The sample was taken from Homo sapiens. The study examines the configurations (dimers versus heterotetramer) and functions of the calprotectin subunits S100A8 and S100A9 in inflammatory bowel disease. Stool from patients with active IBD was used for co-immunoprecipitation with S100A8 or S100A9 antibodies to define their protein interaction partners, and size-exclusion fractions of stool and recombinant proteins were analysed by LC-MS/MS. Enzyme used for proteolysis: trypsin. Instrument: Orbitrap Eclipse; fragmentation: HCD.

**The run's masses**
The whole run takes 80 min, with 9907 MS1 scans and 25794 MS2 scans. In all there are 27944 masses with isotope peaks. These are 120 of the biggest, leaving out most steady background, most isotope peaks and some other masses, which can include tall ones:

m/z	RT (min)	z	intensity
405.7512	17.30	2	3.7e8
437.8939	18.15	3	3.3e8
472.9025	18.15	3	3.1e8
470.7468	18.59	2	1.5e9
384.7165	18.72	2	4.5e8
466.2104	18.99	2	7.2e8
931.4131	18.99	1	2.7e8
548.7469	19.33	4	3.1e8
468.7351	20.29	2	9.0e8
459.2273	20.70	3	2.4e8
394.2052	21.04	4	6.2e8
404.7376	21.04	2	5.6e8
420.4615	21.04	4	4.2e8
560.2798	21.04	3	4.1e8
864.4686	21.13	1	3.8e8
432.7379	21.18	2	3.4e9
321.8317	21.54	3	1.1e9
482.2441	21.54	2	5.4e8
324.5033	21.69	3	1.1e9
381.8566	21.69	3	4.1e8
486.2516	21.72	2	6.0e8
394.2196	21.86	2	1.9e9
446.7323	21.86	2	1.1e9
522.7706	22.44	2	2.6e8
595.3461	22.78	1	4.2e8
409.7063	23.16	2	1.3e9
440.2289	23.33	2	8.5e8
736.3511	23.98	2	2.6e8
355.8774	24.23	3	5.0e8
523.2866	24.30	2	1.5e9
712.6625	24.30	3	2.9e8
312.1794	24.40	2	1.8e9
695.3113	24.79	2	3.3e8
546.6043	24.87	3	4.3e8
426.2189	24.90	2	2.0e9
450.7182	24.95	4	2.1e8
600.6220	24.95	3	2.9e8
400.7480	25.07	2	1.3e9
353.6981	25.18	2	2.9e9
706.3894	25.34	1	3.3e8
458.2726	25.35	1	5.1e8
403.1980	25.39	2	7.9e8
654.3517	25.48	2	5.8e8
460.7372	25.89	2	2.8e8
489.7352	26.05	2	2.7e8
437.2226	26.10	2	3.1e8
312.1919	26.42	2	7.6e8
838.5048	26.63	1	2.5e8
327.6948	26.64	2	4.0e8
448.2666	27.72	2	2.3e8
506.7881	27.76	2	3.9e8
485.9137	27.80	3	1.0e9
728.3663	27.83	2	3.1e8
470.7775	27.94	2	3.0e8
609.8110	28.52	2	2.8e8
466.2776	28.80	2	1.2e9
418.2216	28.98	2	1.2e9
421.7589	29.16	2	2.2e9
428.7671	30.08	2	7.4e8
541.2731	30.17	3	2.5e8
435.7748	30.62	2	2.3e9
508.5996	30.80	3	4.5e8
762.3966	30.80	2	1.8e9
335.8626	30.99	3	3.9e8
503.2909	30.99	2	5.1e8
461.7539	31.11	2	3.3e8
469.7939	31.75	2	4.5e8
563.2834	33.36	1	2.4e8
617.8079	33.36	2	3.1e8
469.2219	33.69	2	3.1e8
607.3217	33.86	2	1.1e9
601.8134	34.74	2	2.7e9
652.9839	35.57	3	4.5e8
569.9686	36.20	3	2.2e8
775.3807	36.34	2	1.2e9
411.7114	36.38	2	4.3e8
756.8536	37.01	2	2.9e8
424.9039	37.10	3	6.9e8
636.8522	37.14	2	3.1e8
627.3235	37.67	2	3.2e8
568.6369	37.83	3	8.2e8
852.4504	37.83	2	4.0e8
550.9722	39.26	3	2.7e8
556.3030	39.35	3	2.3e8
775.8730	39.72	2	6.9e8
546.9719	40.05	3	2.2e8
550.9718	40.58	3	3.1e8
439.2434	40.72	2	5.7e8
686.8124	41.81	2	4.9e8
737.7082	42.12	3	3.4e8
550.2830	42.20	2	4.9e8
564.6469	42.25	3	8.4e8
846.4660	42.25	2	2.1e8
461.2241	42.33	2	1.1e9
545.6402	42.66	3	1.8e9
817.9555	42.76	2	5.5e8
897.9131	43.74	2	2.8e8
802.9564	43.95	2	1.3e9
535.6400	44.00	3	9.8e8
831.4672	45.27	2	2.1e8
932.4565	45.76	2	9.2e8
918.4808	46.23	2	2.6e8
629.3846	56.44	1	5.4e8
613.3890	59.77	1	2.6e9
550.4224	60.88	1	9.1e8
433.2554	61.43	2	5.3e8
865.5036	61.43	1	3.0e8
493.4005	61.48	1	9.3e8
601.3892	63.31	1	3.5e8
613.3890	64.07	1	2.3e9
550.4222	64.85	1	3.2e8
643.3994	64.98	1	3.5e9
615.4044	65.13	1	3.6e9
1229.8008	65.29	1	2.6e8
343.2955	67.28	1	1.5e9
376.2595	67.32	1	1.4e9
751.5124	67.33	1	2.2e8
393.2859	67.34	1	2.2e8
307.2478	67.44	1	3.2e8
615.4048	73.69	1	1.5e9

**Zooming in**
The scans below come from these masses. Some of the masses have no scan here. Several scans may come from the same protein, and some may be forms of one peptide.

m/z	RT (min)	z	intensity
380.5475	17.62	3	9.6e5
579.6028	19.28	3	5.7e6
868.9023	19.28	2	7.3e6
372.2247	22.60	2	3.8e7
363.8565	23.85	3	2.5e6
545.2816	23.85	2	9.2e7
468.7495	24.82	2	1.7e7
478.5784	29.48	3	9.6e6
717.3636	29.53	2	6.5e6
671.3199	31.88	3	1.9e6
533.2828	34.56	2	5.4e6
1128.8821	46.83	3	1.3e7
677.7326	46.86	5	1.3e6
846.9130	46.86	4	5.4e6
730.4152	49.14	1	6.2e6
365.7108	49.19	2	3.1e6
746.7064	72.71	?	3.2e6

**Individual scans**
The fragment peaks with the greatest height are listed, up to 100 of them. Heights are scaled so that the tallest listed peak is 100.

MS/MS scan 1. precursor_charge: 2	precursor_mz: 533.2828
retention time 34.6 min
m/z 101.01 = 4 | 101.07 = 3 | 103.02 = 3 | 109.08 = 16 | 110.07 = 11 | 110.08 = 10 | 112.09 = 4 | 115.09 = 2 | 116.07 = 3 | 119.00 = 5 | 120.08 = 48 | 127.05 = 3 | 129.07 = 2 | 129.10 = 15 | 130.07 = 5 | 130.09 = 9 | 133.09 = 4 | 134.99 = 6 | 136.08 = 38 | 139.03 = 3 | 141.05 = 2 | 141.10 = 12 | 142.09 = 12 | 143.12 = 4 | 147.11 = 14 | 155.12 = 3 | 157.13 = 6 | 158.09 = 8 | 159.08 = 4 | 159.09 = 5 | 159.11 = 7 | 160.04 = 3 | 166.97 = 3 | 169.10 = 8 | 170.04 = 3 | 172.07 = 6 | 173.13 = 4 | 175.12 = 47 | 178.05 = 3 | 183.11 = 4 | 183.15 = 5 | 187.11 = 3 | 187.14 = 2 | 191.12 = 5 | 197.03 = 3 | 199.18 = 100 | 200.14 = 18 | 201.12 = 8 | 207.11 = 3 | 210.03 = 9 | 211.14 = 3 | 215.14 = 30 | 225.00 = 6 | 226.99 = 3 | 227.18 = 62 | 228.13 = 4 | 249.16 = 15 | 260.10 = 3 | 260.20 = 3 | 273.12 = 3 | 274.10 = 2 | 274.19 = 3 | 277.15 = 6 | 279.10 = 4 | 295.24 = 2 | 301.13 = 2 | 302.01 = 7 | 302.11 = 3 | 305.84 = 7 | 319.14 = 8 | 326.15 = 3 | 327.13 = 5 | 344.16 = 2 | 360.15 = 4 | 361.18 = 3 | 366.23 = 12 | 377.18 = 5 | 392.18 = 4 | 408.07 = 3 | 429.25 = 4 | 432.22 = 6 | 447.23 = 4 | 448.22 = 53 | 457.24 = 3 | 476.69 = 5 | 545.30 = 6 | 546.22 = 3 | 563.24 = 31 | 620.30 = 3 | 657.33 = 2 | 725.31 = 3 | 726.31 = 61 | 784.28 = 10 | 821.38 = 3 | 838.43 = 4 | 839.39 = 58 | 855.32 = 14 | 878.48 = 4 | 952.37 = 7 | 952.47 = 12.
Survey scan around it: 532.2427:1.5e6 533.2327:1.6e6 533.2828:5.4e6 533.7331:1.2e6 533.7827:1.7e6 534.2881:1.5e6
Potential peptides:
  LLIYDASN(deam)R - 0.99
Protein: Immunoglobulin kappa variable 3D-11 (IGKV3D-11, A0A0A0MRZ8) (or a close relative)
Peak assignments: 199.18 a(2)+, 227.18 b(2)+, 726.31 y(6)+, 839.39 y(7)+, 448.22 y(4)+, 175.12 y(1)+, 136.08 imm Y, 563.24 y(5)+, 249.16 IY-CO internal, 952.47 y(8)+, 158.09 y(1)-NH3+, 277.15 IY internal, 377.18 y(3)+, 112.09 imm R-NH3, 392.18 IYD internal, 159.08 AS internal, 279.10 YD internal, 360.15 y(3)-NH3+, 273.12 y(2)-NH3+, 546.22 y(5)-NH3+, 821.38 y(7)-H2O+, 274.10 DAS internal

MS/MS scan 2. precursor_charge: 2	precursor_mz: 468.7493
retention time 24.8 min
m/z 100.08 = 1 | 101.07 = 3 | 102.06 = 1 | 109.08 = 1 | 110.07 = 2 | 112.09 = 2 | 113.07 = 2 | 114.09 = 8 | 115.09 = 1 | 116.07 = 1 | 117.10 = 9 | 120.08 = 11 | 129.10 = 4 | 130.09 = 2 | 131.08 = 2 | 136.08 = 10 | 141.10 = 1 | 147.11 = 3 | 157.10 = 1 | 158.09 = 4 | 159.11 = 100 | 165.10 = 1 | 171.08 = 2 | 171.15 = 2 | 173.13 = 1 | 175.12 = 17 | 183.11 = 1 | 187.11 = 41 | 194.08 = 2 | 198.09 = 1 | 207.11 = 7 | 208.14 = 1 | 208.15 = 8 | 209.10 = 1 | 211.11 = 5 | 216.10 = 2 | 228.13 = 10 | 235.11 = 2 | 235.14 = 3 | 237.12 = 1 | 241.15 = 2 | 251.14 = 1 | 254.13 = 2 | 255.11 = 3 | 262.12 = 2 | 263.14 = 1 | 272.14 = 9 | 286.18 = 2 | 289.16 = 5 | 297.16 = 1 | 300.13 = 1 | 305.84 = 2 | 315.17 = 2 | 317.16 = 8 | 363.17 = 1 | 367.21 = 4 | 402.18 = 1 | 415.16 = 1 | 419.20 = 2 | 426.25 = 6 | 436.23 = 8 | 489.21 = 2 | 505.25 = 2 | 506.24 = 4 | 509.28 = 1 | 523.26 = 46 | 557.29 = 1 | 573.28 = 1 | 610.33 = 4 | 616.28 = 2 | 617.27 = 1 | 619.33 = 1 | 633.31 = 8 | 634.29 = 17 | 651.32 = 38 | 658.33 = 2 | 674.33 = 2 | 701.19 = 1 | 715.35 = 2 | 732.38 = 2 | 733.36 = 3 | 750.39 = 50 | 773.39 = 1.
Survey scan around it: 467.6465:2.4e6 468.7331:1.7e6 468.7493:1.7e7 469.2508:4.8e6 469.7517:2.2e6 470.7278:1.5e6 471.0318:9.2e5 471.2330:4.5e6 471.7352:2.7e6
Potential peptides:
  SVVQSFNR - 0.99
Peak assignments: 159.11 a(2)+, 750.39 y(6)+, 523.26 y(4)+, 187.11 b(2)+, 651.32 y(5)+, 634.29 y(5)-NH3+, 175.12 y(1)+, 120.08 imm F, 228.13 VQ internal, 272.14 y(2)-NH3+, 633.31 y(5)-H2O+, 317.16 y(5)-H2O++, 436.23 y(3)+, 207.11 SF-CO internal, 289.16 y(2)+, 158.09 y(1)-NH3+, 506.24 y(4)-NH3+, 101.07 imm Q, 733.36 y(6)-NH3+, 235.11 SF internal, 286.18 b(3)+, 419.20 y(3)-NH3+, 112.09 imm R-NH3, 315.17 VQS internal, 216.10 QS internal, 732.38 y(6)-H2O+, 262.12 FN internal, 505.25 y(4)-H2O+, 198.09 QS-H2O internal, 297.16 VQS-H2O internal, 363.17 QSF internal

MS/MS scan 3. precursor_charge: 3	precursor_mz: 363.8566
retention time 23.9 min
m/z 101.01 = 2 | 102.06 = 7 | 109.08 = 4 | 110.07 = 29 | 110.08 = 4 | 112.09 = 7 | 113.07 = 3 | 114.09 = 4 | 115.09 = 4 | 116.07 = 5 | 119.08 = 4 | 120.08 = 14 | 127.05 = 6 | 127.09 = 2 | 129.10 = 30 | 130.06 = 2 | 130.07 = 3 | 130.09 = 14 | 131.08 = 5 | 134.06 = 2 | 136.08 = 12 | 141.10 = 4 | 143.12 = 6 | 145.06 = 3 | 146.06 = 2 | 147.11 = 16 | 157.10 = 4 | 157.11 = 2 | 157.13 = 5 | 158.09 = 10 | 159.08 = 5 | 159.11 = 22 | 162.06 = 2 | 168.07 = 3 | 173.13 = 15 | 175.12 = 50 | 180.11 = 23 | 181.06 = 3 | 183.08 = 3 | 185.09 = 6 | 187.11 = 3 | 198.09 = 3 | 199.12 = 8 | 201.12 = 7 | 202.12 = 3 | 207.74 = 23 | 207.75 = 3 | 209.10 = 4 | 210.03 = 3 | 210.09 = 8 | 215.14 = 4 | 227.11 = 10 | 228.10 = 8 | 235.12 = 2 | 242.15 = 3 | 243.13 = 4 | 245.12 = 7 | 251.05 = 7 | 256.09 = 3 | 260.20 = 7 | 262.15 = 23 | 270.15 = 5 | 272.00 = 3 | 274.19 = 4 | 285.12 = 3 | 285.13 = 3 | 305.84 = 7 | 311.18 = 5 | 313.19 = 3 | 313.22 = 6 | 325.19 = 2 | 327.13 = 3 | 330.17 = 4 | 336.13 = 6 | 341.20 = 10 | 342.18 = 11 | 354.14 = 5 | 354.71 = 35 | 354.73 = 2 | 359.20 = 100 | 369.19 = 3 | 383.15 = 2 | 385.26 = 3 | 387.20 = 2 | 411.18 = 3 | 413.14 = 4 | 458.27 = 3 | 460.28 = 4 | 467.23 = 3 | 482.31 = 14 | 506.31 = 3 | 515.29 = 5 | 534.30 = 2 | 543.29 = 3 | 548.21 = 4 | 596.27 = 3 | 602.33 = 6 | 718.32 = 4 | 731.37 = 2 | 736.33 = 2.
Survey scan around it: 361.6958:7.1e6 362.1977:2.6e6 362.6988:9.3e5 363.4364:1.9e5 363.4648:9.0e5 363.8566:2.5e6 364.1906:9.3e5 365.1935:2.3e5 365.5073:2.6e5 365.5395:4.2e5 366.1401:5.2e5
Potential peptides:
  ASSLESGVPSR - 0.99
Protein: Immunoglobulin kappa light chain (P0DOX7) (or a close relative)
Peak assignments: 359.20 y(3)+, 175.12 y(1)+, 180.11 y(3)++, 262.15 y(2)+, 342.18 y(3)-NH3+, 341.20 y(3)-H2O+, 158.09 y(1)-NH3+, 228.10 b(3)-H2O+, 102.06 imm E, 112.09 imm R-NH3, 245.12 y(2)-NH3+, 602.33 y(6)+, 515.29 y(5)+, 159.08 b(2)+, 131.08 a(2)+, 330.17 SLE internal, 458.27 y(4)+, 157.11 y(1)-H2O+

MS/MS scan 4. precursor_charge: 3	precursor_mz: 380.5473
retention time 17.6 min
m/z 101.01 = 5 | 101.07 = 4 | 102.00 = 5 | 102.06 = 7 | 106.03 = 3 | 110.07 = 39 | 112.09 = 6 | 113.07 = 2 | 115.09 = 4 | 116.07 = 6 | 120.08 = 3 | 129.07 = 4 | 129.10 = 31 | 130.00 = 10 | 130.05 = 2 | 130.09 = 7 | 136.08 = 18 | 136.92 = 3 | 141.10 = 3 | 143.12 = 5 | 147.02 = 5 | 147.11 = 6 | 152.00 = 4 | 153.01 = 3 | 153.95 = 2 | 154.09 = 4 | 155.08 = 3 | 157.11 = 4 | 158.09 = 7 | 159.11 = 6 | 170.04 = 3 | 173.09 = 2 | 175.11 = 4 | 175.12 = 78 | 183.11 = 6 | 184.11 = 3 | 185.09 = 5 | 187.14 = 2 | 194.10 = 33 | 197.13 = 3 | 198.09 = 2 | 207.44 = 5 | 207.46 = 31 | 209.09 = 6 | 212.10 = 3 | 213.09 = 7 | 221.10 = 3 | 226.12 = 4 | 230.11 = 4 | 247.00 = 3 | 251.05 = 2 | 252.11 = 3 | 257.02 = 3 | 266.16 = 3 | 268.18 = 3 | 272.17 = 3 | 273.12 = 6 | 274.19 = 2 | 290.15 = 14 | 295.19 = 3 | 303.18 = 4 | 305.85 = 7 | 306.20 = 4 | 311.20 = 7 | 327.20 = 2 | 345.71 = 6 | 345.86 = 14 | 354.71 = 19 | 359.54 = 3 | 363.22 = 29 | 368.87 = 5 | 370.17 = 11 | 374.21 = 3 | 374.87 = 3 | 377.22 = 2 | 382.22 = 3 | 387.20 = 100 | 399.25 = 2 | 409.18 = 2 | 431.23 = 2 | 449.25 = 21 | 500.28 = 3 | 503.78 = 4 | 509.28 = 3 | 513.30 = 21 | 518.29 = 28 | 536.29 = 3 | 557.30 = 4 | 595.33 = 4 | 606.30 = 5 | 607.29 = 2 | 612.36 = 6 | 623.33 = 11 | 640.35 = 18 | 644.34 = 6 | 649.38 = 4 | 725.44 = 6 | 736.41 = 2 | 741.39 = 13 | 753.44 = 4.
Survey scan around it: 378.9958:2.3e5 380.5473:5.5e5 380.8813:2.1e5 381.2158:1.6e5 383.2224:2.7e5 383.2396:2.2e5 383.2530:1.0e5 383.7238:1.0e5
Potential peptides:
  NKRPSGIPDR - 0.99
Protein: Immunoglobulin lambda variable 1-51 (IGLV1-51, P01701)
Peak assignments: 387.20 y(3)+, 175.12 y(1)+, 194.10 y(3)++, 513.30 y(9)++, 449.25 y(8)++, 640.35 b(6)+, 290.15 y(2)+, 741.39 y(7)+, 623.33 b(6)-NH3+, 370.17 y(3)-NH3+, 158.09 y(1)-NH3+, 213.09 PD internal, 725.44 a(7)+, 644.34 y(6)+, 112.09 imm R-NH3, 273.12 y(2)-NH3+, 612.36 a(6)+, 185.09 PS internal, 753.44 b(7)+, 157.11 y(1)-H2O+, 226.12 b(2)-NH3+, 557.30 y(5)+, 374.87 prec-NH3+++, 500.28 y(4)+, 382.22 b(3)-NH3+, 377.22 b(7)++, 736.41 b(7)-NH3+, 399.25 b(3)+, 113.07 b(2)-H2O++

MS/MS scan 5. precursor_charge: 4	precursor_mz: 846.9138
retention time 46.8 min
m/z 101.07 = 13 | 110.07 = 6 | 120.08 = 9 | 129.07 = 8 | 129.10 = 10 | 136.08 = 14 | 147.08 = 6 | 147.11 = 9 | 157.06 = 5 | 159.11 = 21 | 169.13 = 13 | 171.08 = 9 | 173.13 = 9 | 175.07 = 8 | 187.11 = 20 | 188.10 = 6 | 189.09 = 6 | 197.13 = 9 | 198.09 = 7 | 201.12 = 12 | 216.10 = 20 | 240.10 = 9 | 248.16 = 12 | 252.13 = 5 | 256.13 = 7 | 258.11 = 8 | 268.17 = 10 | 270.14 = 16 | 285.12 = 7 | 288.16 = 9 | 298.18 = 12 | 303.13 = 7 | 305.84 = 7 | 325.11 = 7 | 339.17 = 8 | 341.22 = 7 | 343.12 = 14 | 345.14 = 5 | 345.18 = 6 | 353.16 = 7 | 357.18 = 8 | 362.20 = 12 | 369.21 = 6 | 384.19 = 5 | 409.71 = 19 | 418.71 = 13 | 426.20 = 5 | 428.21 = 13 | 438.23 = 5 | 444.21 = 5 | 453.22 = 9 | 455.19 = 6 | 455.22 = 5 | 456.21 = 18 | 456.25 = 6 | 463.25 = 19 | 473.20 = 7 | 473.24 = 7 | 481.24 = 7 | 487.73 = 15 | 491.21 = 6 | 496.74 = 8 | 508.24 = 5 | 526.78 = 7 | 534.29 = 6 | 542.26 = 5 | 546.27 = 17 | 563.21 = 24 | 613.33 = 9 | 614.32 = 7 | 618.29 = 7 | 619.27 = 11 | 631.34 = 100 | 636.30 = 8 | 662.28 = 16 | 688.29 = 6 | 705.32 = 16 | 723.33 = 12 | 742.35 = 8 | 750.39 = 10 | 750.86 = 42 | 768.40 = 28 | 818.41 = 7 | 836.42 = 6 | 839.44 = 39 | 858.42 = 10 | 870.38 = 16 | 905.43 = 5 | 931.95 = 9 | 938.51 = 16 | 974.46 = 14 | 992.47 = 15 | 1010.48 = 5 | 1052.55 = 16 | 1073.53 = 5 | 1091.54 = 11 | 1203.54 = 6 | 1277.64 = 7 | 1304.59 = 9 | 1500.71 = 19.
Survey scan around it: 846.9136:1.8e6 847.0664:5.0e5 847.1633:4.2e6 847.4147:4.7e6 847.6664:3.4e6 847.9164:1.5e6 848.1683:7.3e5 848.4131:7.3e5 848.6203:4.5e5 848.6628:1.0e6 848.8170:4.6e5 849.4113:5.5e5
Potential peptides:
  QSSGLYSLSSVVSVTSSSQPVTC(triox)NVAHPATNTK - 0.90
Peak assignments: 631.34 y(6)+, 750.86 y(14)++, 839.44 y(8)+, 768.40 y(7)+, 563.21 PVTC(triox)N internal, 159.11 SV-CO internal, 216.10 b(2)+, 187.11 SV internal, 1500.71 y(14)+, 463.25 y(4)+, 456.21 b(5)-NH3+, 662.28 PVTC(triox)NV internal, 705.32 b(7)-H2O+, 270.14 PAT internal, 1052.55 y(10)+, 938.51 y(9)+, 992.47 b(10)-H2O+, 136.08 imm Y, 343.12 b(4)-NH3+, 169.13 PV-CO internal, 101.07 a(1)+, 201.12 SL internal, 248.16 y(2)+, 298.18 PVT internal, 362.20 y(3)+, 723.33 b(7)+, 1091.54 b(11)-H2O+, 619.27 b(6)-NH3+, 750.39 y(7)-H2O+, 129.10 y(1)-H2O+, 1304.59 y(12)+, 197.13 PV internal, 171.08 TS-H2O internal, 173.13 SL-CO internal, 288.16 SLS internal, 613.33 y(6)-H2O+, 147.11 y(1)+, 175.07 SS internal, 636.30 b(6)+, 742.35 y(14)-NH3++, 526.78 y(10)++, 285.12 b(3)-H2O+, 1277.64 b(13)-H2O+, 618.29 b(6)-H2O+, 614.32 y(6)-NH3+, 473.24 b(5)+, 303.13 b(3)+, 818.41 b(8)-H2O+, 198.09 b(2)-H2O+, 1203.54 y(11)+, 534.29 y(5)+, 189.09 TS internal, 345.18 y(3)-NH3+, 836.42 b(8)+, 147.08 SS-CO internal, 110.07 imm H, 188.10 a(2)+, 252.13 PAT-H2O internal, 905.43 b(9)-H2O+, 1010.48 b(10)+, 455.22 b(5)-H2O+, 384.19 PATN internal, 157.06 SS-H2O internal

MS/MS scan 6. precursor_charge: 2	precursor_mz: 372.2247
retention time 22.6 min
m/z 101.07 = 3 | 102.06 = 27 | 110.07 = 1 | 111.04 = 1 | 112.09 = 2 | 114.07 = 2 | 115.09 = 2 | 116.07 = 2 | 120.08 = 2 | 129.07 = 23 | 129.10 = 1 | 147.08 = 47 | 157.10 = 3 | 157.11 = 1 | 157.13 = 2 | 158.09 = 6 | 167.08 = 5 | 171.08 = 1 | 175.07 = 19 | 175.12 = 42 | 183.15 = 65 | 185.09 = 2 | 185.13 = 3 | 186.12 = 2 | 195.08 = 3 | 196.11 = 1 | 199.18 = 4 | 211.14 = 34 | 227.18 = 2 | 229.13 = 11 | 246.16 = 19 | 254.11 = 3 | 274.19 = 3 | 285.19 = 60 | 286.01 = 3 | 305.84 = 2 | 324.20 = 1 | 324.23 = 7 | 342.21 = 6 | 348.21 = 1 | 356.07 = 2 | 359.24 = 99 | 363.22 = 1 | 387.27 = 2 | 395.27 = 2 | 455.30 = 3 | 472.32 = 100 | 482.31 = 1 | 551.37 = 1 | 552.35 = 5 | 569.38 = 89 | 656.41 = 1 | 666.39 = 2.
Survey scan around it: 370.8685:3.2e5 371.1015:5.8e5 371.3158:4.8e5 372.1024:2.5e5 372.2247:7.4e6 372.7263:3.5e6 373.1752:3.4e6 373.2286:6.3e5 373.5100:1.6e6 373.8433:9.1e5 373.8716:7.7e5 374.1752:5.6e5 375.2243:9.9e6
Potential peptides:
  SSPLIAR - 0.99
Protein: Scavenger receptor cysteine-rich domain-containing protein DMBT1 (DMBT1, Q9UGM3) (or a close relative)
Peak assignments: 472.32 y(4)+, 359.24 y(3)+, 569.38 y(5)+, 183.15 PL-CO internal, 285.19 y(5)++, 147.08 a(2)+, 175.12 y(1)+, 211.14 PL internal, 246.16 y(2)+, 175.07 b(2)+, 229.13 y(2)-NH3+, 324.23 PLI internal, 158.09 y(1)-NH3+, 342.21 y(3)-NH3+, 552.35 y(5)-NH3+, 167.08 SP-H2O internal, 199.18 LI-CO internal, 185.13 IA internal, 157.10 SP-CO internal, 455.30 y(4)-NH3+, 254.11 b(3)-H2O+, 112.09 imm R-NH3, 227.18 LI internal, 395.27 PLIA internal, 157.13 IA-CO internal, 185.09 SP internal, 363.22 prec-H2O++, 157.11 y(1)-H2O+, 656.41 y(6)+

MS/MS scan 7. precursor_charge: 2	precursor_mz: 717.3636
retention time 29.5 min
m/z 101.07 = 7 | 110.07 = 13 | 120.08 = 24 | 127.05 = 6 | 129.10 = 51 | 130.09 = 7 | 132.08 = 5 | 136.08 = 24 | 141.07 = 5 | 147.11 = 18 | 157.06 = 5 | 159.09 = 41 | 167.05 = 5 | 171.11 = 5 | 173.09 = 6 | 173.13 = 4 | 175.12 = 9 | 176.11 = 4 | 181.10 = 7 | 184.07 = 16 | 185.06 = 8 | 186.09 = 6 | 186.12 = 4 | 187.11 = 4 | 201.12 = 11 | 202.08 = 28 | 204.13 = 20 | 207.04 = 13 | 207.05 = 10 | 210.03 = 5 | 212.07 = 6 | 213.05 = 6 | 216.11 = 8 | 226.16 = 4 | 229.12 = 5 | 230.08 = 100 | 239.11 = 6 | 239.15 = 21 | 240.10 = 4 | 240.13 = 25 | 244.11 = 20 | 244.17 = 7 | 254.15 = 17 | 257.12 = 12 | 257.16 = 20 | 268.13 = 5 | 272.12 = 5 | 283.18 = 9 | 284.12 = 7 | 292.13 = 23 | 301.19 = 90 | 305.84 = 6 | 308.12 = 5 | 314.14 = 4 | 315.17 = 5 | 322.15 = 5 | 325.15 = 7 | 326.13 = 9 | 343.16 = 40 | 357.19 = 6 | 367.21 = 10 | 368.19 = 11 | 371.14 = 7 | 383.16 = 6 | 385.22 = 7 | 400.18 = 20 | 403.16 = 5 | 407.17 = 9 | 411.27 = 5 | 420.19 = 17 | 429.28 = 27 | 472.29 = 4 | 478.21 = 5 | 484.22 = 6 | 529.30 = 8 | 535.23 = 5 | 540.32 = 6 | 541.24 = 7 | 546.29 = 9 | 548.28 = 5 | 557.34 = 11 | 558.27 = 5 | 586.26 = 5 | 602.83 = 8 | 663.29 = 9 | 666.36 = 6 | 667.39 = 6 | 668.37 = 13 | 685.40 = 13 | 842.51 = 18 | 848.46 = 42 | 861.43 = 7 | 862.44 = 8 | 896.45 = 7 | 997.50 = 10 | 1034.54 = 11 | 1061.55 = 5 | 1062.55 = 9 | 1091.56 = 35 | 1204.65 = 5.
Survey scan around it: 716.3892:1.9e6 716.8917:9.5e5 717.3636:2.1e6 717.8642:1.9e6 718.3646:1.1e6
Potential peptides:
  NDLGWYQQKPGK - 0.99
Protein: Immunoglobulin kappa variable 1-6 (IGKV1-6, A0A0C4DH72) (or a close relative)
Peak assignments: 230.08 b(2)+, 301.19 y(3)+, 129.10 y(1)-H2O+, 848.46 y(7)+, 159.09 imm W, 343.16 b(3)+, 1091.56 y(9)+, 202.08 a(2)+, 429.28 y(4)+, 136.08 imm Y, 292.13 YQ internal, 257.16 QK internal, 244.11 GW internal, 204.13 y(2)+, 400.18 b(4)+, 147.11 y(1)+, 420.19 YQQ internal, 668.37 y(6)-NH3+, 685.40 y(6)+, 257.12 QQ internal, 1034.54 y(8)+, 557.34 y(5)+, 201.12 DL-CO internal, 407.17 GWY internal, 546.29 y(9)++, 326.13 b(3)-NH3+, 283.18 y(3)-H2O+, 602.83 y(10)++, 216.11 GW-CO internal, 101.07 imm Q, 130.09 y(1)-NH3+, 325.15 b(3)-H2O+, 385.22 QQK internal, 212.07 b(2)-H2O+, 383.16 b(4)-NH3+, 213.05 b(2)-NH3+, 540.32 y(5)-NH3+, 357.19 LGW internal, 548.28 YQQK internal, 411.27 y(4)-H2O+, 558.27 b(9)-H2O++, 1204.65 y(10)+, 171.11 LG internal, 535.23 GWYQ internal, 315.17 a(3)+, 586.26 b(5)+, 478.21 WYQ internal, 229.12 DL internal, 186.12 y(2)-H2O+, 226.16 KP internal, 187.11 y(2)-NH3+

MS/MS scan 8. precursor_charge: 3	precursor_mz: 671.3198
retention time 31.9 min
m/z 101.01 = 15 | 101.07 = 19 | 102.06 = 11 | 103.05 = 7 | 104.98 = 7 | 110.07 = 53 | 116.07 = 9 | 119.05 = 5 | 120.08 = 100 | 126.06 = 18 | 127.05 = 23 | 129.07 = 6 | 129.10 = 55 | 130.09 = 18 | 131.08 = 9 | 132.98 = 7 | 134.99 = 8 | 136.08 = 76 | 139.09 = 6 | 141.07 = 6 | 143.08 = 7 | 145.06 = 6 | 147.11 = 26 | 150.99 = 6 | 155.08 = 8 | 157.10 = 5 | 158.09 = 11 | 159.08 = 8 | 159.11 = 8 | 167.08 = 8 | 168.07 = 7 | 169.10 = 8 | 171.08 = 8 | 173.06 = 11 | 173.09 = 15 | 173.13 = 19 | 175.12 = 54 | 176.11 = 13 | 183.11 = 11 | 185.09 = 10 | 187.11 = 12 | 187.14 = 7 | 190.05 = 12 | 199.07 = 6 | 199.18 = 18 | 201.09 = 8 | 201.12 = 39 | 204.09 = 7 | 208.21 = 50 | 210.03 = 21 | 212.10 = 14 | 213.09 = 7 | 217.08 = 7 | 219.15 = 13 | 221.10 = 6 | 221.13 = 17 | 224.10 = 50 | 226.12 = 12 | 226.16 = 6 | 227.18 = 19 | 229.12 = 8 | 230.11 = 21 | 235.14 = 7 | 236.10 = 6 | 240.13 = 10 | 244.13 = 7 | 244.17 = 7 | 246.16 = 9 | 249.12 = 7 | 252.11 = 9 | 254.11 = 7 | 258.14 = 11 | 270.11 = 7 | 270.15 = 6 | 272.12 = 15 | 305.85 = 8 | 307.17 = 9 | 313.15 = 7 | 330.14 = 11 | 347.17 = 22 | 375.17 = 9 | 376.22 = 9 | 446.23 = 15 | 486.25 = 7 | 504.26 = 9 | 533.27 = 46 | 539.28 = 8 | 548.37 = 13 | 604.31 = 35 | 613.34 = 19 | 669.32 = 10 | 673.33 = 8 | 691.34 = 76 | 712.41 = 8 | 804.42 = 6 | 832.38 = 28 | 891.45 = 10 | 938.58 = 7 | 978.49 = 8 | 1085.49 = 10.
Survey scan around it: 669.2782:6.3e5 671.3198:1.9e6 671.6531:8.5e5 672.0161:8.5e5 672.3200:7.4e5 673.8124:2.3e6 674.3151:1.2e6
Potential peptides:
  C(cam)AIQM(ox)TQSPSSLSASVGDR at M+1 - 0.80
  C(cam)AIQMTQSP(ox)SSLSASVGDR at M+1 - 0.05
Same sequence; the site is what is uncertain.
Protein: Immunoglobulin kappa variable 1-6 (IGKV1-6, A0A0C4DH72)
Peak assignments for the first candidate: 691.34 y(7)+, 175.12 y(1)+, 533.27 y(5)+, 604.31 y(6)+, 347.17 y(3)+, 101.07 imm Q, 446.23 y(4)+, 330.14 y(3)-NH3+, 158.09 y(1)-NH3+, 891.45 y(9)+, 673.33 y(7)-H2O+, 978.49 y(10)+, 804.42 y(8)+

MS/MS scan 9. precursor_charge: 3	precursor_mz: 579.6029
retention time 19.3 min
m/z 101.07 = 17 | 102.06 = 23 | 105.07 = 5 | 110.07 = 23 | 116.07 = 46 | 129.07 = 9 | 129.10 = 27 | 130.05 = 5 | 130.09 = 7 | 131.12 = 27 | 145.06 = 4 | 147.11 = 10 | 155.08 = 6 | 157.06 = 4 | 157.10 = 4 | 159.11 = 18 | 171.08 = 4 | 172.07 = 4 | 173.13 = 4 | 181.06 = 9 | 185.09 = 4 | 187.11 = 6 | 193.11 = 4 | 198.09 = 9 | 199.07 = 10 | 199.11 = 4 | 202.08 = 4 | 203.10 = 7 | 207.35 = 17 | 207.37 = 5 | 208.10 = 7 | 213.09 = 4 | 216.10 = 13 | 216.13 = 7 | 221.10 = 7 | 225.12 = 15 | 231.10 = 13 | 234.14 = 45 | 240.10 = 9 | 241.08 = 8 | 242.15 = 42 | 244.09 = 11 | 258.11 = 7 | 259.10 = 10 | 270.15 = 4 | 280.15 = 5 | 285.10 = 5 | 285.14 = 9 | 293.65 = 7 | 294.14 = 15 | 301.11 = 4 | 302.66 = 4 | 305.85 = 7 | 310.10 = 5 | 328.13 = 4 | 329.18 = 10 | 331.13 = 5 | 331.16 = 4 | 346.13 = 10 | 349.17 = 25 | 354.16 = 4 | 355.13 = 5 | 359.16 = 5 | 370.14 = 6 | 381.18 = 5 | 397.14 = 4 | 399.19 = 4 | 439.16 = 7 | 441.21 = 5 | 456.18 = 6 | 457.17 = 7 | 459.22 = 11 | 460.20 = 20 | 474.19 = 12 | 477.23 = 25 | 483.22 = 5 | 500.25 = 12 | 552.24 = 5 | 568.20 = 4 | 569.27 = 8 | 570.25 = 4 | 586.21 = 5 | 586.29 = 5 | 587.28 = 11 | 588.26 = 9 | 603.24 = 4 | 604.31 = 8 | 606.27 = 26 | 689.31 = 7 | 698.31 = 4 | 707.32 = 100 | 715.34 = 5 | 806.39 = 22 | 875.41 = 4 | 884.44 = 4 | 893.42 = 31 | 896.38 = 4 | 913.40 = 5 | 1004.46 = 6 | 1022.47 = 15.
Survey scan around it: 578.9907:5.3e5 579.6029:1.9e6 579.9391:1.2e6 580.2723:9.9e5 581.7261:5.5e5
Potential peptides:
  LQSGNSQESVTEQDSK - 0.99
Protein: Immunoglobulin kappa light chain (P0DOX7) (or a close relative)
Peak assignments: 707.32 y(6)+, 234.14 y(2)+, 242.15 b(2)+, 893.42 y(8)+, 129.10 y(1)-H2O+, 606.27 y(5)+, 477.23 y(4)+, 349.17 y(3)+, 102.06 imm E, 806.39 y(7)+, 460.20 y(4)-NH3+, 159.11 SV-CO internal, 101.07 imm Q, 225.12 b(2)-NH3+, 1022.47 y(9)+, 231.10 TE internal, 216.10 QS internal, 474.19 TEQD internal, 500.25 b(5)+, 587.28 b(6)+, 459.22 y(4)-H2O+, 244.09 QD internal, 329.18 b(3)+, 346.13 SGNS internal, 259.10 SGN internal, 147.11 y(1)+, 198.09 QS-H2O internal, 588.26 y(5)-H2O+, 240.10 QE-H2O internal, 569.27 b(6)-H2O+, 216.13 y(2)-H2O+, 130.09 y(1)-NH3+, 258.11 QE internal, 689.31 y(6)-H2O+, 203.10 TE-CO internal, 187.11 SV internal, 1004.46 y(9)-H2O+, 715.34 b(7)+, 483.22 b(5)-NH3+, 331.13 QDS internal, 359.16 TEQ internal, 913.40 b(9)-H2O+, 570.25 b(6)-NH3+, 213.09 TE-H2O internal, 698.31 b(7)-NH3+, 202.08 NS internal, 875.41 y(8)-H2O+, 354.16 y(6)++, 331.16 y(3)-H2O+, 172.07 GN internal, 145.06 SG internal

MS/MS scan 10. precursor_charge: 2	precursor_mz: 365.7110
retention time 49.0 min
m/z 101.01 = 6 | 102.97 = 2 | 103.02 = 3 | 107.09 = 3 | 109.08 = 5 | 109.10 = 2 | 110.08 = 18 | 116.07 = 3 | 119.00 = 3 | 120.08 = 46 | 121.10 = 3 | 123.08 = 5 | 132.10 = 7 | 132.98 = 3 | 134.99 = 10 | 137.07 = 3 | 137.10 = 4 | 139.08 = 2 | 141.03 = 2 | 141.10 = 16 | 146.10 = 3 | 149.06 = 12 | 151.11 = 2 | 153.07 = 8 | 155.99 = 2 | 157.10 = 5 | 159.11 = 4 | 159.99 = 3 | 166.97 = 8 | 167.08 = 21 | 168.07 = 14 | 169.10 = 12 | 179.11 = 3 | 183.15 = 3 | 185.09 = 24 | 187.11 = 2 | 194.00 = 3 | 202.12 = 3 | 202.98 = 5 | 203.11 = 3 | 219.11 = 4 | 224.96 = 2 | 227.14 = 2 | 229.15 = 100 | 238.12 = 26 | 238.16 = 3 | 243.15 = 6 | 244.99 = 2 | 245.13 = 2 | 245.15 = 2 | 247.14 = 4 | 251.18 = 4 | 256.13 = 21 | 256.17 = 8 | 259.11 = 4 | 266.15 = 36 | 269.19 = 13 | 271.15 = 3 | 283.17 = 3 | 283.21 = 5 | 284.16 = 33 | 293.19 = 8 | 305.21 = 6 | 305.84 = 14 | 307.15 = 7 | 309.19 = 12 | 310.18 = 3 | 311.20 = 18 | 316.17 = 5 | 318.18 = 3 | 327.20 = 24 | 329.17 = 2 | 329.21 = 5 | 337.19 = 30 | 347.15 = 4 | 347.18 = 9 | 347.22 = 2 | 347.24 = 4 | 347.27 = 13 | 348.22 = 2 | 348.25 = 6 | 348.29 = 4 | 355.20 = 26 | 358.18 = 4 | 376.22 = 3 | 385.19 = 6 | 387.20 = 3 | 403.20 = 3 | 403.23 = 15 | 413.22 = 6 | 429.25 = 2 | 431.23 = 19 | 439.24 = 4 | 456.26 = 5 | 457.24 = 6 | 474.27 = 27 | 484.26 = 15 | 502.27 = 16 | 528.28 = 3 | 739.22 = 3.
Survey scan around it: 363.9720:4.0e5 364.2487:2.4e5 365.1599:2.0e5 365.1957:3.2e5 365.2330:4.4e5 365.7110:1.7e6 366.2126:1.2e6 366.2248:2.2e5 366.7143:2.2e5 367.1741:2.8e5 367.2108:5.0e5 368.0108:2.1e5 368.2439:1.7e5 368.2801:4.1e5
Potential peptides:
  APSVFPL - 0.90
Peak assignments: 229.15 y(2)+, 120.08 imm F, 266.15 PSV-H2O internal, 284.16 PSV internal, 337.19 b(4)-H2O+, 474.27 a(5)+, 355.20 b(4)+, 238.12 b(3)-H2O+, 327.20 a(4)+, 256.13 b(3)+, 431.23 PSVF internal, 141.10 a(2)+, 502.27 b(5)+, 484.26 b(5)-H2O+, 169.10 b(2)+, 132.10 y(1)+, 376.22 y(3)+, 528.28 PSVFP internal

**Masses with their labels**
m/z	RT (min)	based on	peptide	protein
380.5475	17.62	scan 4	NKRPSGIPDR	IGLV1-51
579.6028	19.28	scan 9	LQSGNSQESVTEQDSK	Immunoglobulin kappa light chain (P0DOX7) (or a close relative)
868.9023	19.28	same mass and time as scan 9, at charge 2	LQSGNSQESVTEQDSK	Immunoglobulin kappa light chain (P0DOX7) (or a close relative)
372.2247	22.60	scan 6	SSPLIAR	DMBT1 (or a close relative)
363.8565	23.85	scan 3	ASSLESGVPSR	Immunoglobulin kappa light chain (P0DOX7) (or a close relative)
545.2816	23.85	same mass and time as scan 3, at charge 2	ASSLESGVPSR	Immunoglobulin kappa light chain (P0DOX7) (or a close relative)
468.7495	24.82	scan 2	SVVQSFNR	-
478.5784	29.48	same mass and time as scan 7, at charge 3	NDLGWYQQKPGK	IGKV1-6 (or a close relative)
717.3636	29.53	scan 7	NDLGWYQQKPGK	IGKV1-6 (or a close relative)
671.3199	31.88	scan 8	C(cam)AIQM(ox)TQSPSSLSASVGDR at M+1 (site uncertain)	IGKV1-6
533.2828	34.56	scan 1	LLIYDASN(deam)R	IGKV3D-11 (or a close relative)
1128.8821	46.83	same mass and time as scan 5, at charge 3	QSSGLYSLSSVVSVTSSSQPVTC(triox)NVAHPATNTK	-
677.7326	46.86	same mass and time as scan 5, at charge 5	QSSGLYSLSSVVSVTSSSQPVTC(triox)NVAHPATNTK	-
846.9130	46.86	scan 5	QSSGLYSLSSVVSVTSSSQPVTC(triox)NVAHPATNTK	-
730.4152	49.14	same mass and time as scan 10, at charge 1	APSVFPL	-
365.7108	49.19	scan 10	APSVFPL	-
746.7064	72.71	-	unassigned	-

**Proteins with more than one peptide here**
- Scans 3 and 9: 2 peptides of Immunoglobulin kappa light chain (P0DOX7). These scans cover residues 51-61 and 154-169 of its 214 residues. Each could also come from a close relative.
- Scans 7 and 8: 2 peptides of Immunoglobulin kappa variable 1-6 (IGKV1-6, A0A0C4DH72). These scans cover residues 22-40 and 53-64 of its 117 residues. 1 of the peptides could also come from a close relative.